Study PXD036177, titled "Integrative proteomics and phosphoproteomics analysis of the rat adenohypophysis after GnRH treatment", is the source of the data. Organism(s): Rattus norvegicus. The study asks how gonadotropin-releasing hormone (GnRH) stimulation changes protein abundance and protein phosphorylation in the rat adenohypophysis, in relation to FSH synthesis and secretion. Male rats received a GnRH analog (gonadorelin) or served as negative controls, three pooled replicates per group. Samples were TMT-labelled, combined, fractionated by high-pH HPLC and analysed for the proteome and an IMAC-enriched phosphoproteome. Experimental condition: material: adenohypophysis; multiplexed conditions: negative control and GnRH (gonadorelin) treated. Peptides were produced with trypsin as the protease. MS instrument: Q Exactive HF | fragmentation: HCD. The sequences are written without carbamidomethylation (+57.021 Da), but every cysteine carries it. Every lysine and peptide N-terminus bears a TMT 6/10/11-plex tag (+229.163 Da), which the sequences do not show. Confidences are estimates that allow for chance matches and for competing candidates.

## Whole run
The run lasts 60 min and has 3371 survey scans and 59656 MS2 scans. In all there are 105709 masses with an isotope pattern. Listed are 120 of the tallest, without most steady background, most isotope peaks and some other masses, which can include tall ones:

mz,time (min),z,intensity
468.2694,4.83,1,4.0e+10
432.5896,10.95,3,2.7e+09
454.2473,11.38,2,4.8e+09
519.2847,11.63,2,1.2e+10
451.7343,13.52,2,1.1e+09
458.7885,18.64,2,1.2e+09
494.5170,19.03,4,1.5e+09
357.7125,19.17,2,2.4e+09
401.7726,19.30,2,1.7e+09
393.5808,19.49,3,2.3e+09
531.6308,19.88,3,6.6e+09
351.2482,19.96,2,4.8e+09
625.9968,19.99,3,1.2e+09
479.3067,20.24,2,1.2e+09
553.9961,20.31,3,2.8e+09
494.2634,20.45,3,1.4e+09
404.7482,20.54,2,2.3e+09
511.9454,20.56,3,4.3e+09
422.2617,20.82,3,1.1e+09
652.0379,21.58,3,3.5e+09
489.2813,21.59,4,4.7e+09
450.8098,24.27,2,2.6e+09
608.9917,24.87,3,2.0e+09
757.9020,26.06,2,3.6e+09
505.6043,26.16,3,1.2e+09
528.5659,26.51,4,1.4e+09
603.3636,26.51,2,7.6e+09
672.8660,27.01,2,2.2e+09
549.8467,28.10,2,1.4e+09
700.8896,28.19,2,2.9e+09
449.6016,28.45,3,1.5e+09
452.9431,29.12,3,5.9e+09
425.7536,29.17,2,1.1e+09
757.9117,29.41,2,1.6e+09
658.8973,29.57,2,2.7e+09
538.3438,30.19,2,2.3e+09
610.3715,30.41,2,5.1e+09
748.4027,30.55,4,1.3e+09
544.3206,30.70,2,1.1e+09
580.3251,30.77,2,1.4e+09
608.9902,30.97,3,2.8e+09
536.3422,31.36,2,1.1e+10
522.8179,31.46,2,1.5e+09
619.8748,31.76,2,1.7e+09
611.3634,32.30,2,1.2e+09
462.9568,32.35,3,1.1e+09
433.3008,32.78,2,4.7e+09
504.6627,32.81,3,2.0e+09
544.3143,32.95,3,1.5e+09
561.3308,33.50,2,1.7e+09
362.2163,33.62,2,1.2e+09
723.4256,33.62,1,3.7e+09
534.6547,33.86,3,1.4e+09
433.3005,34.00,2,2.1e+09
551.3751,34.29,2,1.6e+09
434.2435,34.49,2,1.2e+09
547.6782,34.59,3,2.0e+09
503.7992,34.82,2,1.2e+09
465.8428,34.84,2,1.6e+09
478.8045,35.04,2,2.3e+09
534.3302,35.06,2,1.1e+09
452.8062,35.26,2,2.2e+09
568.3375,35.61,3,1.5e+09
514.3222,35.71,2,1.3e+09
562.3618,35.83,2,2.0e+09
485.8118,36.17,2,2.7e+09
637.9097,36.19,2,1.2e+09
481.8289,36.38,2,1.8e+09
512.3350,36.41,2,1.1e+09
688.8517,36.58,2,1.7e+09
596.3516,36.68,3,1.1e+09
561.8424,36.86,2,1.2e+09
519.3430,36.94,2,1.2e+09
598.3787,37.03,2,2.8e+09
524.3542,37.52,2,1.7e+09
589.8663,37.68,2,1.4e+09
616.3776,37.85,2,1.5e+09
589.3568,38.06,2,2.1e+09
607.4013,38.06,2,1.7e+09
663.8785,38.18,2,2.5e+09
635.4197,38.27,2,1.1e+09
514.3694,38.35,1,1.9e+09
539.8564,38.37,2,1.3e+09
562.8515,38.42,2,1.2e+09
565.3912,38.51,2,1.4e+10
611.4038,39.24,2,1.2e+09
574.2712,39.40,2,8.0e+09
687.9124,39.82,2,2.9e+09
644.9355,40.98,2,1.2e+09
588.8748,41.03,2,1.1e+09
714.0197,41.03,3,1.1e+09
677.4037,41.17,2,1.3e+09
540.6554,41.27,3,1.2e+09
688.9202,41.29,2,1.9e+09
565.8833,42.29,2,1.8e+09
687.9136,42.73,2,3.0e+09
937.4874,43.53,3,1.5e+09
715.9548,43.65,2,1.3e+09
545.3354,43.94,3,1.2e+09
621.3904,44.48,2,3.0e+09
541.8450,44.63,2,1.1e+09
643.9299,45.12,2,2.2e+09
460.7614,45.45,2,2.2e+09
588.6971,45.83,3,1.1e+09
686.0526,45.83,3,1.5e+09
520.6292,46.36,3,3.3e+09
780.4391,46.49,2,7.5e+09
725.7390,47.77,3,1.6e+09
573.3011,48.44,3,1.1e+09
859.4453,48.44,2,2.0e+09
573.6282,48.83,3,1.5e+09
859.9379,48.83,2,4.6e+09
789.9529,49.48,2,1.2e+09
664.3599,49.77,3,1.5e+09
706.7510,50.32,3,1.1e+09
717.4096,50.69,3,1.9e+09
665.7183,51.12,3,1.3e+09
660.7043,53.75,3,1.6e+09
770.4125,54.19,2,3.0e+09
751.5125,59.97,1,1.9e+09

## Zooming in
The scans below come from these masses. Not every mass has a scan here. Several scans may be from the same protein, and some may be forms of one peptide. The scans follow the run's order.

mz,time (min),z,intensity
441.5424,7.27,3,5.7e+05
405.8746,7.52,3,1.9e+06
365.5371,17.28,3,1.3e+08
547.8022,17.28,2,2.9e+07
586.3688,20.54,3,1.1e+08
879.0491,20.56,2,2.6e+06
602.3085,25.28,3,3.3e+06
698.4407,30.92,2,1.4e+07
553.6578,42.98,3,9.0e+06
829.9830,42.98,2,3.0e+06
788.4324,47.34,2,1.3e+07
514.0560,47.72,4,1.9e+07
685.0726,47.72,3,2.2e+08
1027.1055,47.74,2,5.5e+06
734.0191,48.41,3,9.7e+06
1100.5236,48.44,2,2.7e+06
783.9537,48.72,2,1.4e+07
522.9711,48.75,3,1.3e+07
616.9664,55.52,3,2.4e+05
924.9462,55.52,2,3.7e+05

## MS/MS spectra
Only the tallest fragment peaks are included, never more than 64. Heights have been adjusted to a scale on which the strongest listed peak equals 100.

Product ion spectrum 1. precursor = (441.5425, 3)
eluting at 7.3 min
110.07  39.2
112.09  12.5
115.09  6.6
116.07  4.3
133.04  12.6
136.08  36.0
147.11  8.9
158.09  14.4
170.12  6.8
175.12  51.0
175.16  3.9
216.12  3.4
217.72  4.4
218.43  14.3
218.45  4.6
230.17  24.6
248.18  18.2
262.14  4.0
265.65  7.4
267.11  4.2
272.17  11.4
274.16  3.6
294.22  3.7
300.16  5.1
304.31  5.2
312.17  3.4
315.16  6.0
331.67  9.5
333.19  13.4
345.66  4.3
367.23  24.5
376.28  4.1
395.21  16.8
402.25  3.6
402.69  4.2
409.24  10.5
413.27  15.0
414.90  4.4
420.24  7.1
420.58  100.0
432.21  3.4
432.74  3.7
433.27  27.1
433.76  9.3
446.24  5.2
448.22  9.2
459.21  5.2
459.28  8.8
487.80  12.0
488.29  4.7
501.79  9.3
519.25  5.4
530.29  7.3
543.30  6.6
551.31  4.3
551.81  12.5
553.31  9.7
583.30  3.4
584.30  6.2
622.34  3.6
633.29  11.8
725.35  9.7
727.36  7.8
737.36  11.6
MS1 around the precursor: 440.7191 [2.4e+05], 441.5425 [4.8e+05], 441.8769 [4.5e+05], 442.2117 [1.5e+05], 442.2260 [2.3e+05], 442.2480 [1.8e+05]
Putative IDs:
1. HYCNADTGR (confident, 99%)
Protein: Kinetochore associated 1 (Kntc1, A0A8I6G9X6)
Peaks accounted for:
110.07  39.2 [H immonium]
112.09  12.5 [R-NH3 immonium]
115.09  6.6 [unknown]
116.07  4.3 [unknown]
133.04  12.6 [C(cam) immonium]
136.08  36.0 [Y immonium]
147.11  8.9 [unknown]
158.09  14.4 [y1-NH3]
170.12  6.8 [unknown]
175.12  51.0 [y1]
175.16  3.9 [unknown]
216.12  3.4 [unknown]
217.72  4.4 [unknown]
218.43  14.3 [unknown]
218.45  4.6 [unknown]
230.17  24.6 [cleaved tag]
248.18  18.2 [unknown]
262.14  4.0 [unknown]
265.65  7.4 [b2++]
267.11  4.2 [unknown]
272.17  11.4 [unknown]
274.16  3.6 [unknown]
294.22  3.7 [unknown]
300.16  5.1 [unknown]
304.31  5.2 [unknown]
312.17  3.4 [unknown]
315.16  6.0 [unknown]
331.67  9.5 [unknown]
333.19  13.4 [y3]
345.66  4.3 [b3++]
367.23  24.5 [b1]
376.28  4.1 [unknown]
395.21  16.8 [unknown]
402.25  3.6 [unknown]
402.69  4.2 [b4++]
409.24  10.5 [unknown]
413.27  15.0 [unknown]
414.90  4.4 [unknown]
420.24  7.1 [unknown]
420.58  100.0 [unknown]
432.21  3.4 [unknown]
432.74  3.7 [unknown]
433.27  27.1 [unknown]
433.76  9.3 [unknown]
446.24  5.2 [unknown]
448.22  9.2 [y4]
459.21  5.2 [unknown]
459.28  8.8 [unknown]
487.80  12.0 [unknown]
488.29  4.7 [unknown]
501.79  9.3 [unknown]
519.25  5.4 [y5]
530.29  7.3 [b2]
543.30  6.6 [unknown]
551.31  4.3 [unknown]
551.81  12.5 [unknown]
553.31  9.7 [unknown]
583.30  3.4 [unknown]
584.30  6.2 [unknown]
622.34  3.6 [unknown]
633.29  11.8 [y6]
725.35  9.7 [unknown]
727.36  7.8 [unknown]
737.36  11.6 [unknown]

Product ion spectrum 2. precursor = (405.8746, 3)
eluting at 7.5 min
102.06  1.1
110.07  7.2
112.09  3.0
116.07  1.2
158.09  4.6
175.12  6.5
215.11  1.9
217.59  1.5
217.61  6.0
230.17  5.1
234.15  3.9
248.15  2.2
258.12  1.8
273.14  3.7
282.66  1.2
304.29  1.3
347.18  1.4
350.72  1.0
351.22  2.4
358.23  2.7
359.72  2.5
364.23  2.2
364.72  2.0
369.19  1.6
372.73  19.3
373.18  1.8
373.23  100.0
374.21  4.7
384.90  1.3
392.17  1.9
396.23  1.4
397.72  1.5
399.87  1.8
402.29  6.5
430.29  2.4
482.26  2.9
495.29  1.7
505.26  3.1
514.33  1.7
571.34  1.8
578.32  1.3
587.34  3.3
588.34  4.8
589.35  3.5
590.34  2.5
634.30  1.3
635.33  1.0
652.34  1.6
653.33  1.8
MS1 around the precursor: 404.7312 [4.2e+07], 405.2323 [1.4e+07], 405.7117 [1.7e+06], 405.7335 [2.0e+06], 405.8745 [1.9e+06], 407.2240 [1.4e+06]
Putative IDs:
1. QHSELGCR (probable, 90%)
Protein: FLYWCH-type zinc finger-containing protein 1 (Flywch1, F7FDF2)
Peaks accounted for:
102.06  1.1 [E immonium]
110.07  7.2 [H immonium]
112.09  3.0 [R-NH3 immonium]
116.07  1.2 [unknown]
158.09  4.6 [y1-NH3]
175.12  6.5 [y1]
215.11  1.9 [unknown]
217.59  1.5 [unknown]
217.61  6.0 [unknown]
230.17  5.1 [cleaved tag]
234.15  3.9 [unknown]
248.15  2.2 [b2++]
258.12  1.8 [unknown]
273.14  3.7 [unknown]
282.66  1.2 [b3-H2O++]
304.29  1.3 [unknown]
347.18  1.4 [b4-H2O++]
350.72  1.0 [unknown]
351.22  2.4 [unknown]
358.23  2.7 [b1]
359.72  2.5 [unknown]
364.23  2.2 [unknown]
364.72  2.0 [unknown]
369.19  1.6 [unknown]
372.73  19.3 [unknown]
373.18  1.8 [unknown]
373.23  100.0 [unknown]
374.21  4.7 [unknown]
384.90  1.3 [unknown]
392.17  1.9 [y3]
396.23  1.4 [unknown]
397.72  1.5 [unknown]
399.87  1.8 [prec-H2O+++]
402.29  6.5 [unknown]
430.29  2.4 [unknown]
482.26  2.9 [unknown]
495.29  1.7 [b2]
505.26  3.1 [y4]
514.33  1.7 [unknown]
571.34  1.8 [unknown]
578.32  1.3 [unknown]
587.34  3.3 [unknown]
588.34  4.8 [unknown]
589.35  3.5 [unknown]
590.34  2.5 [unknown]
634.30  1.3 [y5]
635.33  1.0 [unknown]
652.34  1.6 [unknown]
653.33  1.8 [unknown]

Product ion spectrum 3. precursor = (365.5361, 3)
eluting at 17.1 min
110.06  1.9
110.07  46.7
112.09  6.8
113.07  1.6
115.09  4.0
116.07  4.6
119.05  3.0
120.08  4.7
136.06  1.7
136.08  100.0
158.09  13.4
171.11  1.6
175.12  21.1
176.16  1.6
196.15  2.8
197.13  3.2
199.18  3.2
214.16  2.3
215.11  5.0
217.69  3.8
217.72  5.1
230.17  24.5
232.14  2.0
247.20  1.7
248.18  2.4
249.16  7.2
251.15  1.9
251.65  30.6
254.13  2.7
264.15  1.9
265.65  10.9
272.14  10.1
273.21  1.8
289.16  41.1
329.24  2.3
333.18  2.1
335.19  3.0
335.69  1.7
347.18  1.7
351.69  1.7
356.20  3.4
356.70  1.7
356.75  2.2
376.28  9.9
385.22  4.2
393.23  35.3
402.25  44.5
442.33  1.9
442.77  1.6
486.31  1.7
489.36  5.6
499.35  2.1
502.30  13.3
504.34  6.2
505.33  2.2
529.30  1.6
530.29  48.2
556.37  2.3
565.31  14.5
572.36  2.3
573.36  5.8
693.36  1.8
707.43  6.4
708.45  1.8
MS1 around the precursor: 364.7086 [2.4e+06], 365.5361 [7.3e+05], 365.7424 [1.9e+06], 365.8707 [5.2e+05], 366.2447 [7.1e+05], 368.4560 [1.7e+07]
Putative IDs:
1. YHYLGGR (confident, 99%)
Protein: NAD(P)H-hydrate epimerase (Naxe, B0BNM1)
Peaks accounted for:
110.06  1.9 [unknown]
110.07  46.7 [H immonium]
112.09  6.8 [R-NH3 immonium]
113.07  1.6 [unknown]
115.09  4.0 [unknown]
116.07  4.6 [unknown]
119.05  3.0 [unknown]
120.08  4.7 [unknown]
136.06  1.7 [unknown]
136.08  100.0 [Y immonium]
158.09  13.4 [y1-NH3]
171.11  1.6 [internal LG]
175.12  21.1 [y1]
176.16  1.6 [unknown]
196.15  2.8 [unknown]
197.13  3.2 [unknown]
199.18  3.2 [unknown]
214.16  2.3 [unknown]
215.11  5.0 [y2-NH3]
217.69  3.8 [unknown]
217.72  5.1 [unknown]
230.17  24.5 [cleaved tag]
232.14  2.0 [y2]
247.20  1.7 [unknown]
248.18  2.4 [unknown]
249.16  7.2 [unknown]
251.15  1.9 [unknown]
251.65  30.6 [unknown]
254.13  2.7 [unknown]
264.15  1.9 [unknown]
265.65  10.9 [b2++]
272.14  10.1 [y3-NH3]
273.21  1.8 [unknown]
289.16  41.1 [y3]
329.24  2.3 [unknown]
333.18  2.1 [unknown]
335.19  3.0 [unknown]
335.69  1.7 [unknown]
347.18  1.7 [b3++]
351.69  1.7 [y6++]
356.20  3.4 [unknown]
356.70  1.7 [unknown]
356.75  2.2 [unknown]
376.28  9.9 [unknown]
385.22  4.2 [y4-NH3]
393.23  35.3 [b1]
402.25  44.5 [y4]
442.33  1.9 [unknown]
442.77  1.6 [unknown]
486.31  1.7 [unknown]
489.36  5.6 [unknown]
499.35  2.1 [unknown]
502.30  13.3 [a2]
504.34  6.2 [unknown]
505.33  2.2 [unknown]
529.30  1.6 [unknown]
530.29  48.2 [b2]
556.37  2.3 [unknown]
565.31  14.5 [y5]
572.36  2.3 [unknown]
573.36  5.8 [unknown]
693.36  1.8 [b3]
707.43  6.4 [unknown]
708.45  1.8 [unknown]

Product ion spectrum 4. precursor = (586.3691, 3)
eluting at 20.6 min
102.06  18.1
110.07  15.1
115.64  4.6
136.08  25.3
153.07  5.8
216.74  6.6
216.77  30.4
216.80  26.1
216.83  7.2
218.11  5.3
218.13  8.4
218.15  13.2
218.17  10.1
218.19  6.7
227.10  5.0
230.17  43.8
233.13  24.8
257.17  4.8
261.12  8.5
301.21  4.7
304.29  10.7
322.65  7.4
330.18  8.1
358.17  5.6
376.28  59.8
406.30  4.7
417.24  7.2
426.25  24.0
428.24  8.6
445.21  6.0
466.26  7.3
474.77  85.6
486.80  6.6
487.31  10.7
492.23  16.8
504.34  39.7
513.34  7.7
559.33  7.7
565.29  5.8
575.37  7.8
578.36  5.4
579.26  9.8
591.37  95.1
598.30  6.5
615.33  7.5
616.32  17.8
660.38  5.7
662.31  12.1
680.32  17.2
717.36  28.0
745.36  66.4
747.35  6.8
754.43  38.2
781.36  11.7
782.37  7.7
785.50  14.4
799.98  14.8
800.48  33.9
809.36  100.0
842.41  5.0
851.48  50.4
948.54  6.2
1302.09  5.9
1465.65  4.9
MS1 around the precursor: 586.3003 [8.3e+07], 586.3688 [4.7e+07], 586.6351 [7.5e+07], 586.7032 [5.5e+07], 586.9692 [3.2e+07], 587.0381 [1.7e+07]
Putative IDs:
1. AQGEKPLAGAK (probable, 85%)
Protein: S-adenosylhomocysteine hydrolase-like protein 1 (Ahcyl1, B5DFN2)
Peaks accounted for:
102.06  18.1 [E immonium]
110.07  15.1 [unknown]
115.64  4.6 [unknown]
136.08  25.3 [unknown]
153.07  5.8 [unknown]
216.74  6.6 [unknown]
216.77  30.4 [unknown]
216.80  26.1 [unknown]
216.83  7.2 [unknown]
218.11  5.3 [unknown]
218.13  8.4 [unknown]
218.15  13.2 [unknown]
218.17  10.1 [unknown]
218.19  6.7 [unknown]
227.10  5.0 [unknown]
230.17  43.8 [cleaved tag]
233.13  24.8 [unknown]
257.17  4.8 [unknown]
261.12  8.5 [unknown]
301.21  4.7 [b1]
304.29  10.7 [unknown]
322.65  7.4 [unknown]
330.18  8.1 [unknown]
358.17  5.6 [unknown]
376.28  59.8 [y1]
406.30  4.7 [unknown]
417.24  7.2 [unknown]
426.25  24.0 [unknown]
428.24  8.6 [unknown]
445.21  6.0 [unknown]
466.26  7.3 [unknown]
474.77  85.6 [unknown]
486.80  6.6 [b5++]
487.31  10.7 [y3-NH3]
492.23  16.8 [unknown]
504.34  39.7 [y3]
513.34  7.7 [unknown]
559.33  7.7 [unknown]
565.29  5.8 [unknown]
575.37  7.8 [y4]
578.36  5.4 [unknown]
579.26  9.8 [unknown]
591.37  95.1 [unknown]
598.30  6.5 [b4-NH3]
615.33  7.5 [b4]
616.32  17.8 [unknown]
660.38  5.7 [unknown]
662.31  12.1 [unknown]
680.32  17.2 [unknown]
717.36  28.0 [unknown]
745.36  66.4 [unknown]
747.35  6.8 [unknown]
754.43  38.2 [unknown]
781.36  11.7 [unknown]
782.37  7.7 [unknown]
785.50  14.4 [y6]
799.98  14.8 [unknown]
800.48  33.9 [unknown]
809.36  100.0 [unknown]
842.41  5.0 [unknown]
851.48  50.4 [unknown]
948.54  6.2 [unknown]
1302.09  5.9 [unknown]
1465.65  4.9 [unknown]
Apparently also in the isolation window: M[Oxidation]DSTEPPYSQK, charge 3, m/z 586.30; its peaks: b2 492.23, b3 579.26, y3 591.37, b4 680.32, y4 754.43, b5 809.36, y5 851.48, y6 948.54

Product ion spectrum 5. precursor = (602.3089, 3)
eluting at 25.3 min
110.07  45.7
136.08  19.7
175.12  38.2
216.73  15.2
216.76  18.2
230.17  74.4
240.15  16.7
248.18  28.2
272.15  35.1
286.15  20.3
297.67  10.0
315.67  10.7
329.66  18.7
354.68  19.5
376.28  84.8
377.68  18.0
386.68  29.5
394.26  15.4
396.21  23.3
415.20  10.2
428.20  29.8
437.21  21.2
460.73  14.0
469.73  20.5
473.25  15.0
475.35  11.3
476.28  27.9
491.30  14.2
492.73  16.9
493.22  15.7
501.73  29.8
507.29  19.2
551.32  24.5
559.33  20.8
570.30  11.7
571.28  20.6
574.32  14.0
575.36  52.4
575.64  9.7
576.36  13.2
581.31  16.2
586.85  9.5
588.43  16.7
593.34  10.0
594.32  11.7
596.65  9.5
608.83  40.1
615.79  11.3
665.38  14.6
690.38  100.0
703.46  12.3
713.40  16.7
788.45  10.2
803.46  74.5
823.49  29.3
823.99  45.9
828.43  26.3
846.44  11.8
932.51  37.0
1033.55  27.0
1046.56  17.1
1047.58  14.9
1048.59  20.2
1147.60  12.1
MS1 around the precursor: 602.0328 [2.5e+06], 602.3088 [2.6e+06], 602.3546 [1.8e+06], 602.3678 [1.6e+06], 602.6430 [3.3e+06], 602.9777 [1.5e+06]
Putative IDs:
1. M[Oxidation]GHSNTEIDVTSLR (confident, 98%)
Protein: S-adenosylhomocysteine hydrolase-like protein 1 (Ahcyl1, B5DFN2)
Peaks accounted for:
110.07  45.7 [H immonium]
136.08  19.7 [unknown]
175.12  38.2 [y1]
216.73  15.2 [unknown]
216.76  18.2 [unknown]
230.17  74.4 [cleaved tag]
240.15  16.7 [unknown]
248.18  28.2 [unknown]
272.15  35.1 [unknown]
286.15  20.3 [b3++]
297.67  10.0 [unknown]
315.67  10.7 [unknown]
329.66  18.7 [b4++]
354.68  19.5 [unknown]
376.28  84.8 [unknown]
377.68  18.0 [b5-H2O++]
386.68  29.5 [b5++]
394.26  15.4 [unknown]
396.21  23.3 [unknown]
415.20  10.2 [unknown]
428.20  29.8 [b6-H2O++]
437.21  21.2 [b6++]
460.73  14.0 [unknown]
469.73  20.5 [unknown]
473.25  15.0 [unknown]
475.35  11.3 [unknown]
476.28  27.9 [y4]
491.30  14.2 [unknown]
492.73  16.9 [b7-H2O++]
493.22  15.7 [b7-NH3++]
501.73  29.8 [b7++]
507.29  19.2 [b3-CH4SO]
551.32  24.5 [unknown]
559.33  20.8 [unknown]
570.30  11.7 [unknown]
571.28  20.6 [b3]
574.32  14.0 [unknown]
575.36  52.4 [unknown]
575.64  9.7 [unknown]
576.36  13.2 [unknown]
581.31  16.2 [unknown]
586.85  9.5 [unknown]
588.43  16.7 [unknown]
593.34  10.0 [unknown]
594.32  11.7 [b4-CH4SO]
596.65  9.5 [unknown]
608.83  40.1 [unknown]
615.79  11.3 [b9++]
665.38  14.6 [unknown]
690.38  100.0 [y6]
703.46  12.3 [unknown]
713.40  16.7 [unknown]
788.45  10.2 [unknown]
803.46  74.5 [y7]
823.49  29.3 [unknown]
823.99  45.9 [unknown]
828.43  26.3 [unknown]
846.44  11.8 [unknown]
932.51  37.0 [y8]
1033.55  27.0 [y9]
1046.56  17.1 [unknown]
1047.58  14.9 [unknown]
1048.59  20.2 [unknown]
1147.60  12.1 [y10]

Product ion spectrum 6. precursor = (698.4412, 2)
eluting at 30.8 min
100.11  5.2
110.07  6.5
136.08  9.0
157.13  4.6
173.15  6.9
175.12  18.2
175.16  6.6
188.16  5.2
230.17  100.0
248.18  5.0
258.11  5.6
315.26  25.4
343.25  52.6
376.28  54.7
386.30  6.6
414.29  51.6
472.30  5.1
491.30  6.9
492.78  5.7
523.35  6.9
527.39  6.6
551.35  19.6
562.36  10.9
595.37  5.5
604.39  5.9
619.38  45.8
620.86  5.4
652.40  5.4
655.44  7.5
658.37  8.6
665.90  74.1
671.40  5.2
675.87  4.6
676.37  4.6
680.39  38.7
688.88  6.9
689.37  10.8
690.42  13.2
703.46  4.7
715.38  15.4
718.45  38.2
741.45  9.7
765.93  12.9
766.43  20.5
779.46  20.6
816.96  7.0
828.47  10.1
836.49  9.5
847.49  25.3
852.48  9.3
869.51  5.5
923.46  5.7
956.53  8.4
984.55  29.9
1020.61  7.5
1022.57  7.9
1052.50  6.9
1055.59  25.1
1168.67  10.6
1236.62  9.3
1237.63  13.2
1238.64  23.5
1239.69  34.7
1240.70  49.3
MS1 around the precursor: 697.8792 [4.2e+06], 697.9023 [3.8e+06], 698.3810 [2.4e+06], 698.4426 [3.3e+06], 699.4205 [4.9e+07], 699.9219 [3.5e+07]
Putative IDs:
1. IAIQHLDK (confident, 99%)
Protein: T-complex protein 1 subunit epsilon (Cct5, Q68FQ0)
Peaks accounted for:
100.11  5.2 [unknown]
110.07  6.5 [H immonium]
136.08  9.0 [unknown]
157.13  4.6 [unknown]
173.15  6.9 [unknown]
175.12  18.2 [unknown]
175.16  6.6 [unknown]
188.16  5.2 [unknown]
230.17  100.0 [cleaved tag]
248.18  5.0 [unknown]
258.11  5.6 [unknown]
315.26  25.4 [a1]
343.25  52.6 [b1]
376.28  54.7 [y1]
386.30  6.6 [a2]
414.29  51.6 [b2]
472.30  5.1 [unknown]
491.30  6.9 [y2]
492.78  5.7 [unknown]
523.35  6.9 [unknown]
527.39  6.6 [unknown]
551.35  19.6 [unknown]
562.36  10.9 [unknown]
595.37  5.5 [unknown]
604.39  5.9 [y3]
619.38  45.8 [unknown]
620.86  5.4 [unknown]
652.40  5.4 [unknown]
655.44  7.5 [b4]
658.37  8.6 [unknown]
665.90  74.1 [unknown]
671.40  5.2 [unknown]
675.87  4.6 [unknown]
676.37  4.6 [unknown]
680.39  38.7 [unknown]
688.88  6.9 [unknown]
689.37  10.8 [unknown]
690.42  13.2 [unknown]
703.46  4.7 [unknown]
715.38  15.4 [unknown]
718.45  38.2 [unknown]
741.45  9.7 [y4]
765.93  12.9 [unknown]
766.43  20.5 [unknown]
779.46  20.6 [unknown]
816.96  7.0 [unknown]
828.47  10.1 [unknown]
836.49  9.5 [unknown]
847.49  25.3 [unknown]
852.48  9.3 [y5-NH3]
869.51  5.5 [y5]
923.46  5.7 [unknown]
956.53  8.4 [unknown]
984.55  29.9 [unknown]
1020.61  7.5 [b7]
1022.57  7.9 [unknown]
1052.50  6.9 [unknown]
1055.59  25.1 [unknown]
1168.67  10.6 [unknown]
1236.62  9.3 [unknown]
1237.63  13.2 [unknown]
1238.64  23.5 [unknown]
1239.69  34.7 [unknown]
1240.70  49.3 [unknown]
Apparently also in the isolation window: LAHEVGWK, charge 2, m/z 699.42; its peaks: b3 551.35, y2 562.36, y3 619.38, b4 680.39, y4 718.45, b5 779.46, b6 836.49, y5 847.49, y6 984.55, b7 1022.57, y7 1055.59

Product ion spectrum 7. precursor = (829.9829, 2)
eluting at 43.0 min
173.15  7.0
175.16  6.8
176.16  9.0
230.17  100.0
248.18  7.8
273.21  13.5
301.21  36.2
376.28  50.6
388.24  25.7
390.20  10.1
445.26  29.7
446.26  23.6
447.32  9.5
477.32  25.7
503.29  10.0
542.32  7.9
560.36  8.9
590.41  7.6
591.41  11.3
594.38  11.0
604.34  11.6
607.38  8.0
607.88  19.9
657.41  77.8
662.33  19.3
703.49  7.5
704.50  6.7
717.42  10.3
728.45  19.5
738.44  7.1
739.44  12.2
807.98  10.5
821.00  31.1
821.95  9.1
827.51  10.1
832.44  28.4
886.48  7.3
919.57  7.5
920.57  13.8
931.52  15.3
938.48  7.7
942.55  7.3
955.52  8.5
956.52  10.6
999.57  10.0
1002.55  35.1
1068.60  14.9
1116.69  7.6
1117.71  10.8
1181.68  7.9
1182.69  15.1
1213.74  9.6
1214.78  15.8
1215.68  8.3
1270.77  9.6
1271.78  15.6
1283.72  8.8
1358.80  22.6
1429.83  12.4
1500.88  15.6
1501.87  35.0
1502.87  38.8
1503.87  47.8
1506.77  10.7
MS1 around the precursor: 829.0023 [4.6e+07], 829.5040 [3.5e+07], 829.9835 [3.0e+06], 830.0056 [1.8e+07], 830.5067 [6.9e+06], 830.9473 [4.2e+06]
Putative IDs:
1. CLTIDVAPPSK (confident, 99%)
Protein: Spliceosome associated factor 3, U4/U6 recycling protein (Sart3, D3ZAS8)
Peaks accounted for:
173.15  7.0 [unknown]
175.16  6.8 [unknown]
176.16  9.0 [unknown]
230.17  100.0 [cleaved tag]
248.18  7.8 [unknown]
273.21  13.5 [unknown]
301.21  36.2 [unknown]
376.28  50.6 [y1]
388.24  25.7 [unknown]
390.20  10.1 [b1]
445.26  29.7 [unknown]
446.26  23.6 [unknown]
447.32  9.5 [unknown]
477.32  25.7 [unknown]
503.29  10.0 [b2]
542.32  7.9 [unknown]
560.36  8.9 [y3]
590.41  7.6 [unknown]
591.41  11.3 [unknown]
594.38  11.0 [unknown]
604.34  11.6 [b3]
607.38  8.0 [unknown]
607.88  19.9 [unknown]
657.41  77.8 [y4]
662.33  19.3 [unknown]
703.49  7.5 [unknown]
704.50  6.7 [unknown]
717.42  10.3 [b4]
728.45  19.5 [y5]
738.44  7.1 [unknown]
739.44  12.2 [unknown]
807.98  10.5 [unknown]
821.00  31.1 [unknown]
821.95  9.1 [unknown]
827.51  10.1 [y6]
832.44  28.4 [b5]
886.48  7.3 [unknown]
919.57  7.5 [unknown]
920.57  13.8 [unknown]
931.52  15.3 [b6]
938.48  7.7 [unknown]
942.55  7.3 [y7]
955.52  8.5 [unknown]
956.52  10.6 [unknown]
999.57  10.0 [unknown]
1002.55  35.1 [b7]
1068.60  14.9 [unknown]
1116.69  7.6 [unknown]
1117.71  10.8 [unknown]
1181.68  7.9 [unknown]
1182.69  15.1 [unknown]
1213.74  9.6 [unknown]
1214.78  15.8 [unknown]
1215.68  8.3 [unknown]
1270.77  9.6 [unknown]
1271.78  15.6 [unknown]
1283.72  8.8 [unknown]
1358.80  22.6 [unknown]
1429.83  12.4 [unknown]
1500.88  15.6 [unknown]
1501.87  35.0 [unknown]
1502.87  38.8 [unknown]
1503.87  47.8 [unknown]
1506.77  10.7 [unknown]

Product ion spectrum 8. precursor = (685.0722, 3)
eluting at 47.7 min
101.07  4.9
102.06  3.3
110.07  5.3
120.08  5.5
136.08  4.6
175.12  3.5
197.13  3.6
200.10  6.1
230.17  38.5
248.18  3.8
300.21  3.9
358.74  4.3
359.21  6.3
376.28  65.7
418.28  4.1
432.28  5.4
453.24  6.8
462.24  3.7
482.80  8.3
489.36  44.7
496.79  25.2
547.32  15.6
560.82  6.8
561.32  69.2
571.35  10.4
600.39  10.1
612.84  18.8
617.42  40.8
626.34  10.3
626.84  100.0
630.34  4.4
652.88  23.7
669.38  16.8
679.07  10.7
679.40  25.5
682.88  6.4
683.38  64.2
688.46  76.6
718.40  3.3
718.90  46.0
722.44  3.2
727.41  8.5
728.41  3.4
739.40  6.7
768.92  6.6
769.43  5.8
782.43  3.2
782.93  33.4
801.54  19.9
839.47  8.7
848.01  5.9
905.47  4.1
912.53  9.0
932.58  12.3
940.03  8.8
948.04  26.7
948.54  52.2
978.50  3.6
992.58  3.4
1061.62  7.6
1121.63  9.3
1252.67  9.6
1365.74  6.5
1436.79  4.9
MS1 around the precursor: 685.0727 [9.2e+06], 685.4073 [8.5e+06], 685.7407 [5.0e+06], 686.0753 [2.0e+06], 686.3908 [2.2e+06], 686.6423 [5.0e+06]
Putative IDs:
1. EKFEEMIAQIK (confident, 99%)
Protein: T-complex protein 1 subunit epsilon (Cct5, Q68FQ0)
Peaks accounted for:
101.07  4.9 [Q immonium]
102.06  3.3 [E immonium]
110.07  5.3 [unknown]
120.08  5.5 [F immonium]
136.08  4.6 [unknown]
175.12  3.5 [unknown]
197.13  3.6 [unknown]
200.10  6.1 [internal AQ]
230.17  38.5 [cleaved tag]
248.18  3.8 [unknown]
300.21  3.9 [unknown]
358.74  4.3 [b2++]
359.21  6.3 [unknown]
376.28  65.7 [y1]
418.28  4.1 [unknown]
432.28  5.4 [b3++]
453.24  6.8 [unknown]
462.24  3.7 [unknown]
482.80  8.3 [unknown]
489.36  44.7 [y2]
496.79  25.2 [b4++]
547.32  15.6 [unknown]
560.82  6.8 [unknown]
561.32  69.2 [b5++]
571.35  10.4 [unknown]
600.39  10.1 [y3-NH3]
612.84  18.8 [unknown]
617.42  40.8 [y3]
626.34  10.3 [unknown]
626.84  100.0 [b6++]
630.34  4.4 [unknown]
652.88  23.7 [unknown]
669.38  16.8 [unknown]
679.07  10.7 [prec-H2O+++]
679.40  25.5 [prec-NH3+++]
682.88  6.4 [unknown]
683.38  64.2 [b7++]
688.46  76.6 [y4]
718.40  3.3 [unknown]
718.90  46.0 [b8++]
722.44  3.2 [unknown]
727.41  8.5 [unknown]
728.41  3.4 [unknown]
739.40  6.7 [unknown]
768.92  6.6 [unknown]
769.43  5.8 [unknown]
782.43  3.2 [unknown]
782.93  33.4 [b9++]
801.54  19.9 [y5]
839.47  8.7 [b10++]
848.01  5.9 [y10++]
905.47  4.1 [unknown]
912.53  9.0 [unknown]
932.58  12.3 [y6]
940.03  8.8 [unknown]
948.04  26.7 [unknown]
948.54  52.2 [unknown]
978.50  3.6 [unknown]
992.58  3.4 [b4]
1061.62  7.6 [y7]
1121.63  9.3 [b5]
1252.67  9.6 [b6]
1365.74  6.5 [b7]
1436.79  4.9 [b8]

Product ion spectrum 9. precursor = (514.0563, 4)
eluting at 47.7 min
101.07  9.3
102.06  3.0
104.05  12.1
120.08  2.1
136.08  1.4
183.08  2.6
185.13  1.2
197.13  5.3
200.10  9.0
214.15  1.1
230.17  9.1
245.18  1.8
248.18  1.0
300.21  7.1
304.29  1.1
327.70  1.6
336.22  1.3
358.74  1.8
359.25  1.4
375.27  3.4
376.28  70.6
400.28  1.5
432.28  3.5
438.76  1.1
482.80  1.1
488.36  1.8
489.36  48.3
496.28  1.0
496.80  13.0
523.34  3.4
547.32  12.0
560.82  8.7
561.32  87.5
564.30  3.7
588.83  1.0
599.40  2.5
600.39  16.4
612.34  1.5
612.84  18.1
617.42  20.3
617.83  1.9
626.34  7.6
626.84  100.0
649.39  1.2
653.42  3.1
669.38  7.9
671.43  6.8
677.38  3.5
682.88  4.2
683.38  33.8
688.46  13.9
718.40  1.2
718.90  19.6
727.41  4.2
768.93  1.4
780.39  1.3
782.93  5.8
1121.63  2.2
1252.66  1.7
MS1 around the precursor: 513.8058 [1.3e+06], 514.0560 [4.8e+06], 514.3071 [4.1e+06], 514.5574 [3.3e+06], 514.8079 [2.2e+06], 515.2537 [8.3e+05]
The same neutral mass as scan 8, in a different charge state and at about the same time. Recurring here: that scan's b6++, b7++, b8++, b9++, y1, y2, y3 and y4.
Putative IDs:
1. EKFEEMIAQIK (confident, 99%)
Protein: T-complex protein 1 subunit epsilon (Cct5, Q68FQ0)
Peaks accounted for:
101.07  9.3 [Q immonium]
102.06  3.0 [E immonium]
104.05  12.1 [M immonium]
120.08  2.1 [F immonium]
136.08  1.4 [unknown]
183.08  2.6 [unknown]
185.13  1.2 [internal IA]
197.13  5.3 [unknown]
200.10  9.0 [internal AQ]
214.15  1.1 [unknown]
230.17  9.1 [cleaved tag]
245.18  1.8 [y2++]
248.18  1.0 [unknown]
300.21  7.1 [unknown]
304.29  1.1 [unknown]
327.70  1.6 [unknown]
336.22  1.3 [y4-NH3++]
358.74  1.8 [b2++]
359.25  1.4 [y1-NH3]
375.27  3.4 [unknown]
376.28  70.6 [y1]
400.28  1.5 [unknown]
432.28  3.5 [b3++]
438.76  1.1 [unknown]
482.80  1.1 [unknown]
488.36  1.8 [unknown]
489.36  48.3 [y2]
496.28  1.0 [unknown]
496.80  13.0 [b4++]
523.34  3.4 [unknown]
547.32  12.0 [unknown]
560.82  8.7 [unknown]
561.32  87.5 [b5++]
564.30  3.7 [unknown]
588.83  1.0 [unknown]
599.40  2.5 [unknown]
600.39  16.4 [y3-NH3]
612.34  1.5 [unknown]
612.84  18.1 [unknown]
617.42  20.3 [y3]
617.83  1.9 [b6-H2O++]
626.34  7.6 [unknown]
626.84  100.0 [b6++]
649.39  1.2 [unknown]
653.42  3.1 [unknown]
669.38  7.9 [unknown]
671.43  6.8 [y4-NH3]
677.38  3.5 [unknown]
682.88  4.2 [unknown]
683.38  33.8 [b7++]
688.46  13.9 [y4]
718.40  1.2 [unknown]
718.90  19.6 [b8++]
727.41  4.2 [unknown]
768.93  1.4 [unknown]
780.39  1.3 [unknown]
782.93  5.8 [b9++]
1121.63  2.2 [b5]
1252.66  1.7 [b6]

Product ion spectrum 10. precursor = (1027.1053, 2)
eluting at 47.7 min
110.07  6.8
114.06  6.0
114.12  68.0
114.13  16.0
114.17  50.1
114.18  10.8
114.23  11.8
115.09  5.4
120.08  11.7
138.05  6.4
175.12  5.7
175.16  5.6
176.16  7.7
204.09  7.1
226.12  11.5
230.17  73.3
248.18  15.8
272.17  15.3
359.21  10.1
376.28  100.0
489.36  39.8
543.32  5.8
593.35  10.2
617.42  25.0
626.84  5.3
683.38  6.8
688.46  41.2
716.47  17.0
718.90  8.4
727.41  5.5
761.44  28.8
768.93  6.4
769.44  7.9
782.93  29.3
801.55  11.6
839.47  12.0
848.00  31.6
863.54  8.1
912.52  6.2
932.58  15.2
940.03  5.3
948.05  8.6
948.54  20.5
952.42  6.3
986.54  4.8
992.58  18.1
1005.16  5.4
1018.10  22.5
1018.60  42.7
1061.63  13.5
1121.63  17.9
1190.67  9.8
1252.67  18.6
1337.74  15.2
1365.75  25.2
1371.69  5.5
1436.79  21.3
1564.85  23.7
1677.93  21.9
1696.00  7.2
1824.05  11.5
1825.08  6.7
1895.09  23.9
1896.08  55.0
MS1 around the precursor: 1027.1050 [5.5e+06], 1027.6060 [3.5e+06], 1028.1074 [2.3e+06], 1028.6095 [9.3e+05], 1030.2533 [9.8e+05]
Same neutral mass as scan 9, in a different charge state and at about the same time. The peaks in common include that scan's b6++, b7++, b8++, b9++, y1, y2, y3 and y4.
Putative IDs:
1. EKFEEMIAQIK (confident, 99%)
Protein: T-complex protein 1 subunit epsilon (Cct5, Q68FQ0)
Peaks accounted for:
110.07  6.8 [unknown]
114.06  6.0 [unknown]
114.12  68.0 [unknown]
114.13  16.0 [unknown]
114.17  50.1 [unknown]
114.18  10.8 [unknown]
114.23  11.8 [unknown]
115.09  5.4 [unknown]
120.08  11.7 [F immonium]
138.05  6.4 [unknown]
175.12  5.7 [unknown]
175.16  5.6 [unknown]
176.16  7.7 [unknown]
204.09  7.1 [unknown]
226.12  11.5 [unknown]
230.17  73.3 [cleaved tag]
248.18  15.8 [unknown]
272.17  15.3 [unknown]
359.21  10.1 [b1]
376.28  100.0 [y1]
489.36  39.8 [y2]
543.32  5.8 [unknown]
593.35  10.2 [unknown]
617.42  25.0 [y3]
626.84  5.3 [b6++]
683.38  6.8 [b7++]
688.46  41.2 [y4]
716.47  17.0 [b2]
718.90  8.4 [b8++]
727.41  5.5 [unknown]
761.44  28.8 [unknown]
768.93  6.4 [unknown]
769.44  7.9 [unknown]
782.93  29.3 [b9++]
801.55  11.6 [y5]
839.47  12.0 [b10++]
848.00  31.6 [y10++]
863.54  8.1 [b3]
912.52  6.2 [unknown]
932.58  15.2 [y6]
940.03  5.3 [unknown]
948.05  8.6 [unknown]
948.54  20.5 [unknown]
952.42  6.3 [unknown]
986.54  4.8 [unknown]
992.58  18.1 [b4]
1005.16  5.4 [unknown]
1018.10  22.5 [prec-H2O++]
1018.60  42.7 [prec-NH3++]
1061.63  13.5 [y7]
1121.63  17.9 [b5]
1190.67  9.8 [y8]
1252.67  18.6 [b6]
1337.74  15.2 [y9]
1365.75  25.2 [b7]
1371.69  5.5 [unknown]
1436.79  21.3 [b8]
1564.85  23.7 [b9]
1677.93  21.9 [b10]
1696.00  7.2 [unknown]
1824.05  11.5 [unknown]
1825.08  6.7 [unknown]
1895.09  23.9 [unknown]
1896.08  55.0 [unknown]

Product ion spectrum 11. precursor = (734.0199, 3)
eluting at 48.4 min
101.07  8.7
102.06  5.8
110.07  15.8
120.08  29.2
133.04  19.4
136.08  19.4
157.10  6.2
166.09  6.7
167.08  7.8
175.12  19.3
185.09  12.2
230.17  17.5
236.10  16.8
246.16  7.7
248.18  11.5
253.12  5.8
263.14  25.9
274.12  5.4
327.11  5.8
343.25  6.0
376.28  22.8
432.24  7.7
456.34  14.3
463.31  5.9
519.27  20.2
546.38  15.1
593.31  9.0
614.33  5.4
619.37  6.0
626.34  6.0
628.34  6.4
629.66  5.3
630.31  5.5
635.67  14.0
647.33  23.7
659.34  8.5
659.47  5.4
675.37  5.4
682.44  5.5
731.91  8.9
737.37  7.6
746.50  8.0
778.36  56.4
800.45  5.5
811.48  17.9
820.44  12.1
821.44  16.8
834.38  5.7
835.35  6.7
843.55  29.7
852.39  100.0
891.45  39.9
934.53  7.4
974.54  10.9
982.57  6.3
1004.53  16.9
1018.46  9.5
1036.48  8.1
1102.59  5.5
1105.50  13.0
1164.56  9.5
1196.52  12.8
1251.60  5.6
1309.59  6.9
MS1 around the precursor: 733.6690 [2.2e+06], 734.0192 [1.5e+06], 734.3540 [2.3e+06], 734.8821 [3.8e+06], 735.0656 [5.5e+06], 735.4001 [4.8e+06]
Putative IDs:
1. FSESGDPSCLIMQSWAR (confident, 99%)
Protein: Spliceosome associated factor 3, U4/U6 recycling protein (Sart3, D3ZAS8)
Peaks accounted for:
101.07  8.7 [Q immonium]
102.06  5.8 [E immonium]
110.07  15.8 [unknown]
120.08  29.2 [F immonium]
133.04  19.4 [C(cam) immonium]
136.08  19.4 [unknown]
157.10  6.2 [internal PS-CO]
166.09  6.7 [unknown]
167.08  7.8 [internal PS-H2O]
175.12  19.3 [y1]
185.09  12.2 [internal PS]
230.17  17.5 [cleaved tag]
236.10  16.8 [unknown]
246.16  7.7 [y2]
248.18  11.5 [unknown]
253.12  5.8 [unknown]
263.14  25.9 [unknown]
274.12  5.4 [internal CL]
327.11  5.8 [unknown]
343.25  6.0 [unknown]
376.28  22.8 [unknown]
432.24  7.7 [y3]
456.34  14.3 [unknown]
463.31  5.9 [unknown]
519.27  20.2 [y4]
546.38  15.1 [unknown]
593.31  9.0 [b3]
614.33  5.4 [unknown]
619.37  6.0 [unknown]
626.34  6.0 [unknown]
628.34  6.4 [unknown]
629.66  5.3 [unknown]
630.31  5.5 [unknown]
635.67  14.0 [unknown]
647.33  23.7 [y5]
659.34  8.5 [unknown]
659.47  5.4 [unknown]
675.37  5.4 [unknown]
682.44  5.5 [unknown]
731.91  8.9 [unknown]
737.37  7.6 [b5]
746.50  8.0 [unknown]
778.36  56.4 [y6]
800.45  5.5 [unknown]
811.48  17.9 [unknown]
820.44  12.1 [unknown]
821.44  16.8 [unknown]
834.38  5.7 [b6-H2O]
835.35  6.7 [unknown]
843.55  29.7 [unknown]
852.39  100.0 [b6]
891.45  39.9 [y7]
934.53  7.4 [unknown]
974.54  10.9 [unknown]
982.57  6.3 [unknown]
1004.53  16.9 [y8]
1018.46  9.5 [b8-H2O]
1036.48  8.1 [b8]
1102.59  5.5 [unknown]
1105.50  13.0 [unknown]
1164.56  9.5 [y9]
1196.52  12.8 [b9]
1251.60  5.6 [y10]
1309.59  6.9 [b10]

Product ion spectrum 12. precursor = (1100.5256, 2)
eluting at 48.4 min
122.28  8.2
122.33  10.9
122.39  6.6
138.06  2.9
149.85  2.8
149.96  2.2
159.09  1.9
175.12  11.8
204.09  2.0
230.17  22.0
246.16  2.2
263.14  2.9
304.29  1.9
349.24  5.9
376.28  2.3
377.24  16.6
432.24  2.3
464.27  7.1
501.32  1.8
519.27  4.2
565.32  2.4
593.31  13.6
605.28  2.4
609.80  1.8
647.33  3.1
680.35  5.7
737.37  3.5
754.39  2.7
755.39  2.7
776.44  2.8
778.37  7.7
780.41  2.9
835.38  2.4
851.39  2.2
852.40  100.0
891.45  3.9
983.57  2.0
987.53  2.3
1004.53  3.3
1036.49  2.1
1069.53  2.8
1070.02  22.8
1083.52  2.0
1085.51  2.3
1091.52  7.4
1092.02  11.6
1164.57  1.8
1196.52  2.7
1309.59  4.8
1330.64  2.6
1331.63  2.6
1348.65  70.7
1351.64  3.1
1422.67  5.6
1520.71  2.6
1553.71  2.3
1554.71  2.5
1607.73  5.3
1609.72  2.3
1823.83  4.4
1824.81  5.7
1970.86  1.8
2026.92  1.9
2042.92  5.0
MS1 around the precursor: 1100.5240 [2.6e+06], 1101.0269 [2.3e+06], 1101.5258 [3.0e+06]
The same neutral mass as scan 11, in a different charge state and at about the same time. Shared peaks include that scan's y2, y3, y4, y5, y6, y7, y8 and y9.
Putative IDs:
1. FSESGDPSCLIMQSWAR (confident, 99%)
Protein: Spliceosome associated factor 3, U4/U6 recycling protein (Sart3, D3ZAS8)
Peaks accounted for:
122.28  8.2 [unknown]
122.33  10.9 [unknown]
122.39  6.6 [unknown]
138.06  2.9 [unknown]
149.85  2.8 [unknown]
149.96  2.2 [unknown]
159.09  1.9 [W immonium]
175.12  11.8 [y1]
204.09  2.0 [unknown]
230.17  22.0 [cleaved tag]
246.16  2.2 [y2]
263.14  2.9 [unknown]
304.29  1.9 [unknown]
349.24  5.9 [a1]
376.28  2.3 [unknown]
377.24  16.6 [b1]
432.24  2.3 [y3]
464.27  7.1 [b2]
501.32  1.8 [unknown]
519.27  4.2 [y4]
565.32  2.4 [a3]
593.31  13.6 [b3]
605.28  2.4 [unknown]
609.80  1.8 [unknown]
647.33  3.1 [y5]
680.35  5.7 [b4]
737.37  3.5 [b5]
754.39  2.7 [unknown]
755.39  2.7 [unknown]
776.44  2.8 [unknown]
778.37  7.7 [y6]
780.41  2.9 [unknown]
835.38  2.4 [unknown]
851.39  2.2 [unknown]
852.40  100.0 [b6]
891.45  3.9 [y7]
983.57  2.0 [unknown]
987.53  2.3 [unknown]
1004.53  3.3 [y8]
1036.49  2.1 [b8]
1069.53  2.8 [unknown]
1070.02  22.8 [unknown]
1083.52  2.0 [unknown]
1085.51  2.3 [unknown]
1091.52  7.4 [prec-H2O++]
1092.02  11.6 [prec-NH3++]
1164.57  1.8 [y9]
1196.52  2.7 [b9]
1309.59  4.8 [b10]
1330.64  2.6 [y11-H2O]
1331.63  2.6 [y11-NH3]
1348.65  70.7 [y11]
1351.64  3.1 [unknown]
1422.67  5.6 [b11]
1520.71  2.6 [y13]
1553.71  2.3 [b12]
1554.71  2.5 [b12 M+1]
1607.73  5.3 [y14]
1609.72  2.3 [unknown]
1823.83  4.4 [unknown]
1824.81  5.7 [unknown]
1970.86  1.8 [unknown]
2026.92  1.9 [unknown]
2042.92  5.0 [unknown]

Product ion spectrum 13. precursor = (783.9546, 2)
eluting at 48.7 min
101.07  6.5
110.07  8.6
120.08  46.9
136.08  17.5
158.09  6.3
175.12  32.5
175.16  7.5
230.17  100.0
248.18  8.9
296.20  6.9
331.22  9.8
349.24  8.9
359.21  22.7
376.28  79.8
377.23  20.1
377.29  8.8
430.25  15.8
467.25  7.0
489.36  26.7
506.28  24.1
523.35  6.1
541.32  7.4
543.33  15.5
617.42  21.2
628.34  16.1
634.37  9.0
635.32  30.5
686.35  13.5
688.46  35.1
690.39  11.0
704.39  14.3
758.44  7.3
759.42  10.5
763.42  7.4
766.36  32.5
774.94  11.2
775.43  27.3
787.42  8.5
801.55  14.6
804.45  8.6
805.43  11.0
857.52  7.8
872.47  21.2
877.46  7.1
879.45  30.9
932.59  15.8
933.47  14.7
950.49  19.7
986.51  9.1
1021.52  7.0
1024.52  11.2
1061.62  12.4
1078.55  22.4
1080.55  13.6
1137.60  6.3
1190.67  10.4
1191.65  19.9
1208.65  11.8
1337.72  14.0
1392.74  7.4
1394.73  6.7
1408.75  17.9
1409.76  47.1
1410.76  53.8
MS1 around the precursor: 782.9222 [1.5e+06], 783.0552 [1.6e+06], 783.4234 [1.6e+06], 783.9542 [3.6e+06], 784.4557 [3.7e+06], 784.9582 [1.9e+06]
Relative to scan 8, this peptide measures about 486.30 Da lighter. Recurring here: scan 8's y1, y2, y3, y4, y5, y6 and y7. Shifted by that mass: that scan's b4 to 506.28 (b2 here), b5 to 635.32 (b3 here), b6 to 766.36 (b4 here), b7 to 879.45 (b5 here), b8 to 950.49 (b6 here).
Putative IDs:
1. FEEMIAQIK (confident, 99%)
Protein: T-complex protein 1 subunit epsilon (Cct5, Q68FQ0)
Peaks accounted for:
101.07  6.5 [Q immonium]
110.07  8.6 [unknown]
120.08  46.9 [F immonium]
136.08  17.5 [unknown]
158.09  6.3 [unknown]
175.12  32.5 [unknown]
175.16  7.5 [unknown]
230.17  100.0 [cleaved tag]
248.18  8.9 [unknown]
296.20  6.9 [unknown]
331.22  9.8 [unknown]
349.24  8.9 [a1]
359.21  22.7 [unknown]
376.28  79.8 [y1]
377.23  20.1 [b1]
377.29  8.8 [unknown]
430.25  15.8 [unknown]
467.25  7.0 [unknown]
489.36  26.7 [y2]
506.28  24.1 [b2]
523.35  6.1 [unknown]
541.32  7.4 [unknown]
543.33  15.5 [unknown]
617.42  21.2 [y3]
628.34  16.1 [unknown]
634.37  9.0 [unknown]
635.32  30.5 [b3]
686.35  13.5 [unknown]
688.46  35.1 [y4]
690.39  11.0 [unknown]
704.39  14.3 [unknown]
758.44  7.3 [unknown]
759.42  10.5 [unknown]
763.42  7.4 [unknown]
766.36  32.5 [b4]
774.94  11.2 [prec-H2O++]
775.43  27.3 [prec-NH3++]
787.42  8.5 [unknown]
801.55  14.6 [y5]
804.45  8.6 [unknown]
805.43  11.0 [unknown]
857.52  7.8 [unknown]
872.47  21.2 [unknown]
877.46  7.1 [unknown]
879.45  30.9 [b5]
932.59  15.8 [y6]
933.47  14.7 [unknown]
950.49  19.7 [b6]
986.51  9.1 [unknown]
1021.52  7.0 [unknown]
1024.52  11.2 [unknown]
1061.62  12.4 [y7]
1078.55  22.4 [b7]
1080.55  13.6 [unknown]
1137.60  6.3 [unknown]
1190.67  10.4 [y8]
1191.65  19.9 [b8]
1208.65  11.8 [unknown]
1337.72  14.0 [unknown]
1392.74  7.4 [unknown]
1394.73  6.7 [unknown]
1408.75  17.9 [unknown]
1409.76  47.1 [unknown]
1410.76  53.8 [unknown]

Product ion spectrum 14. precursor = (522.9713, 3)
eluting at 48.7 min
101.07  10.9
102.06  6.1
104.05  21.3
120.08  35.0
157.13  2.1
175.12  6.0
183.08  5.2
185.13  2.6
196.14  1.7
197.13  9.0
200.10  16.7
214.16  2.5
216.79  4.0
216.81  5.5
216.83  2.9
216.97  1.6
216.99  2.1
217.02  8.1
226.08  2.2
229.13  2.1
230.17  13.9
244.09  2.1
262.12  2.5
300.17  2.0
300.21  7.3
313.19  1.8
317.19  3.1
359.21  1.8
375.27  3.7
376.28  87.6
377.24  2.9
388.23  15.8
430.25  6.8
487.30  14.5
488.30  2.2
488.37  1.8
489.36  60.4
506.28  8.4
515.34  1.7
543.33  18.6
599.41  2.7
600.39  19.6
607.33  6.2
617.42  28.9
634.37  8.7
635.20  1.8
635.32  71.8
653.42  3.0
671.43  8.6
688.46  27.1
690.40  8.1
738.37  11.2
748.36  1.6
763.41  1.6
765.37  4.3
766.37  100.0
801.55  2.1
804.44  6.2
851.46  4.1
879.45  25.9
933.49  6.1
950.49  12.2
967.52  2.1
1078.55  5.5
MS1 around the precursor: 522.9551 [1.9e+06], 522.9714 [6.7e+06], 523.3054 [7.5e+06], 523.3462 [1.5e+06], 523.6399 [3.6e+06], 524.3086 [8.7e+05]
The same neutral mass as scan 13, in a different charge state and at about the same time. The peaks in common include scan 13's b5, b6, b7, y1, y2, y3, y4 and y5.
Putative IDs:
1. FEEMIAQIK (confident, 99%)
Protein: T-complex protein 1 subunit epsilon (Cct5, Q68FQ0)
Peaks accounted for:
101.07  10.9 [Q immonium]
102.06  6.1 [E immonium]
104.05  21.3 [M immonium]
120.08  35.0 [F immonium]
157.13  2.1 [internal IA-CO]
175.12  6.0 [unknown]
183.08  5.2 [unknown]
185.13  2.6 [internal IA]
196.14  1.7 [unknown]
197.13  9.0 [unknown]
200.10  16.7 [internal AQ]
214.16  2.5 [unknown]
216.79  4.0 [unknown]
216.81  5.5 [unknown]
216.83  2.9 [unknown]
216.97  1.6 [unknown]
216.99  2.1 [unknown]
217.02  8.1 [unknown]
226.08  2.2 [unknown]
229.13  2.1 [unknown]
230.17  13.9 [cleaved tag]
244.09  2.1 [unknown]
262.12  2.5 [unknown]
300.17  2.0 [unknown]
300.21  7.3 [unknown]
313.19  1.8 [internal IAQ]
317.19  3.1 [unknown]
359.21  1.8 [unknown]
375.27  3.7 [unknown]
376.28  87.6 [y1]
377.24  2.9 [b1]
388.23  15.8 [unknown]
430.25  6.8 [unknown]
487.30  14.5 [unknown]
488.30  2.2 [unknown]
488.37  1.8 [unknown]
489.36  60.4 [y2]
506.28  8.4 [b2]
515.34  1.7 [unknown]
543.33  18.6 [unknown]
599.41  2.7 [y3-H2O]
600.39  19.6 [y3-NH3]
607.33  6.2 [a3]
617.42  28.9 [y3]
634.37  8.7 [unknown]
635.20  1.8 [unknown]
635.32  71.8 [b3]
653.42  3.0 [unknown]
671.43  8.6 [y4-NH3]
688.46  27.1 [y4]
690.40  8.1 [unknown]
738.37  11.2 [a4]
748.36  1.6 [b4-H2O]
763.41  1.6 [unknown]
765.37  4.3 [unknown]
766.37  100.0 [b4]
801.55  2.1 [y5]
804.44  6.2 [unknown]
851.46  4.1 [a5]
879.45  25.9 [b5]
933.49  6.1 [unknown]
950.49  12.2 [b6]
967.52  2.1 [unknown]
1078.55  5.5 [b7]

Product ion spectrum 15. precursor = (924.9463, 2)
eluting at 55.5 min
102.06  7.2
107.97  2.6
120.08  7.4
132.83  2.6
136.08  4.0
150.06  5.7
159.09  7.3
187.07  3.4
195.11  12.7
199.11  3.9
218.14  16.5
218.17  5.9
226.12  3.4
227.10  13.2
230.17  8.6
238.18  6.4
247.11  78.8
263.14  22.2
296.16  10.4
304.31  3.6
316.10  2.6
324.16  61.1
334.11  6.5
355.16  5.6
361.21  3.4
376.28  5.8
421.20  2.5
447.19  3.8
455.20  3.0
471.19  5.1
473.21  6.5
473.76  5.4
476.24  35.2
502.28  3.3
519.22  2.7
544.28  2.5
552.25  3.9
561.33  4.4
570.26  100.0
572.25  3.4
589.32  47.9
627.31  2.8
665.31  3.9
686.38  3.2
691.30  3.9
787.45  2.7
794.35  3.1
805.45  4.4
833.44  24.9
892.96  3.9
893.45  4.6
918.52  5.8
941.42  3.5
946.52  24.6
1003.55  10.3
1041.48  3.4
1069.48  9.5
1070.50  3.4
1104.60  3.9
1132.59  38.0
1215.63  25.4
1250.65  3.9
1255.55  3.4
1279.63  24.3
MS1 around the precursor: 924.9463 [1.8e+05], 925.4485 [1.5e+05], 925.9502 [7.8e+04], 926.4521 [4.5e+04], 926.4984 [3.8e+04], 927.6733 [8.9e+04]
Putative IDs:
1. MDIPFLGEM[Oxidation]PPEPM (confident, 99%)
Protein: NAD(P)H-hydrate epimerase (Naxe, B0BNM1)
Peaks accounted for:
102.06  7.2 [E immonium]
107.97  2.6 [unknown]
120.08  7.4 [F immonium]
132.83  2.6 [unknown]
136.08  4.0 [unknown]
150.06  5.7 [y1]
159.09  7.3 [unknown]
187.07  3.4 [internal GE]
195.11  12.7 [internal PP]
199.11  3.9 [internal PE-CO]
218.14  16.5 [unknown]
218.17  5.9 [unknown]
226.12  3.4 [unknown]
227.10  13.2 [internal PE]
230.17  8.6 [cleaved tag]
238.18  6.4 [unknown]
247.11  78.8 [y2]
263.14  22.2 [unknown]
296.16  10.4 [unknown]
304.31  3.6 [unknown]
316.10  2.6 [internal GEM[Oxidation]-H2O]
324.16  61.1 [internal PPE]
334.11  6.5 [internal GEM[Oxidation]]
355.16  5.6 [unknown]
361.21  3.4 [b1]
376.28  5.8 [unknown]
421.20  2.5 [unknown]
447.19  3.8 [internal LGEM[Oxidation]]
455.20  3.0 [y4-H2O]
471.19  5.1 [internal EM[Oxidation]PP]
473.21  6.5 [y4]
473.76  5.4 [unknown]
476.24  35.2 [b2]
502.28  3.3 [unknown]
519.22  2.7 [unknown]
544.28  2.5 [internal PFLGE]
552.25  3.9 [y5-H2O]
561.33  4.4 [a3]
570.26  100.0 [y5]
572.25  3.4 [unknown]
589.32  47.9 [b3]
627.31  2.8 [unknown]
665.31  3.9 [unknown]
686.38  3.2 [b4]
691.30  3.9 [unknown]
787.45  2.7 [unknown]
794.35  3.1 [unknown]
805.45  4.4 [a5]
833.44  24.9 [b5]
892.96  3.9 [unknown]
893.45  4.6 [unknown]
918.52  5.8 [unknown]
941.42  3.5 [unknown]
946.52  24.6 [b6]
1003.55  10.3 [b7]
1041.48  3.4 [unknown]
1069.48  9.5 [unknown]
1070.50  3.4 [unknown]
1104.60  3.9 [a8]
1132.59  38.0 [b8]
1215.63  25.4 [b9-CH4SO]
1250.65  3.9 [unknown]
1255.55  3.4 [unknown]
1279.63  24.3 [b9]

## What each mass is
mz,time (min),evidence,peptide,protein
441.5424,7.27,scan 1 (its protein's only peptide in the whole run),HYCNADTGR,Kntc1 (rests on one peptide)
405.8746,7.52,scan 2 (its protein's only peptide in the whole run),QHSELGCR,Flywch1 (rests on one peptide)
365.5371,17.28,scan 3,YHYLGGR,Naxe
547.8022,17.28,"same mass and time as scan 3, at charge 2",YHYLGGR,Naxe
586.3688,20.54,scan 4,AQGEKPLAGAK,Ahcyl1
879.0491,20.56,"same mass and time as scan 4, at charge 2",AQGEKPLAGAK,Ahcyl1
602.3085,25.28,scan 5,M[Oxidation]GHSNTEIDVTSLR,Ahcyl1
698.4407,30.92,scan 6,IAIQHLDK,Cct5
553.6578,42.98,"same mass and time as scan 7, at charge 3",CLTIDVAPPSK,Sart3
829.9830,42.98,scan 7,CLTIDVAPPSK,Sart3
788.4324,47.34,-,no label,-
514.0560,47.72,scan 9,EKFEEMIAQIK,Cct5
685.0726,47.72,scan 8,EKFEEMIAQIK,Cct5
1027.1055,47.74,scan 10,EKFEEMIAQIK,Cct5
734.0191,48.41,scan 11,FSESGDPSCLIMQSWAR,Sart3
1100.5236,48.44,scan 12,FSESGDPSCLIMQSWAR,Sart3
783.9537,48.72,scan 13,FEEMIAQIK,Cct5
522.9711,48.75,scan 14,FEEMIAQIK,Cct5
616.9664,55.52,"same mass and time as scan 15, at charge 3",MDIPFLGEM[Oxidation]PPEPM,Naxe
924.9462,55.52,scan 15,MDIPFLGEM[Oxidation]PPEPM,Naxe

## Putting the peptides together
- Scans 3 and 15: 2 peptides of NAD(P)H-hydrate epimerase (Naxe, B0BNM1). These scans cover residues 155-168 and 249-255 of its 282 residues.
- Scans 4 and 5: 2 peptides of S-adenosylhomocysteine hydrolase-like protein 1 (Ahcyl1, B5DFN2). These scans cover residues 90-100 and 350-363 of its 483 residues.
- Scans 6, 8, 9, 10, 13 and 14: 3 peptides of T-complex protein 1 subunit epsilon (Cct5, Q68FQ0). These scans cover residues 143-150 and 283-293 of its 541 residues.
- Scans 7, 11 and 12: 2 peptides of Spliceosome associated factor 3, U4/U6 recycling protein (Sart3, D3ZAS8). These scans cover residues 481-497 and 686-696 of its 978 residues.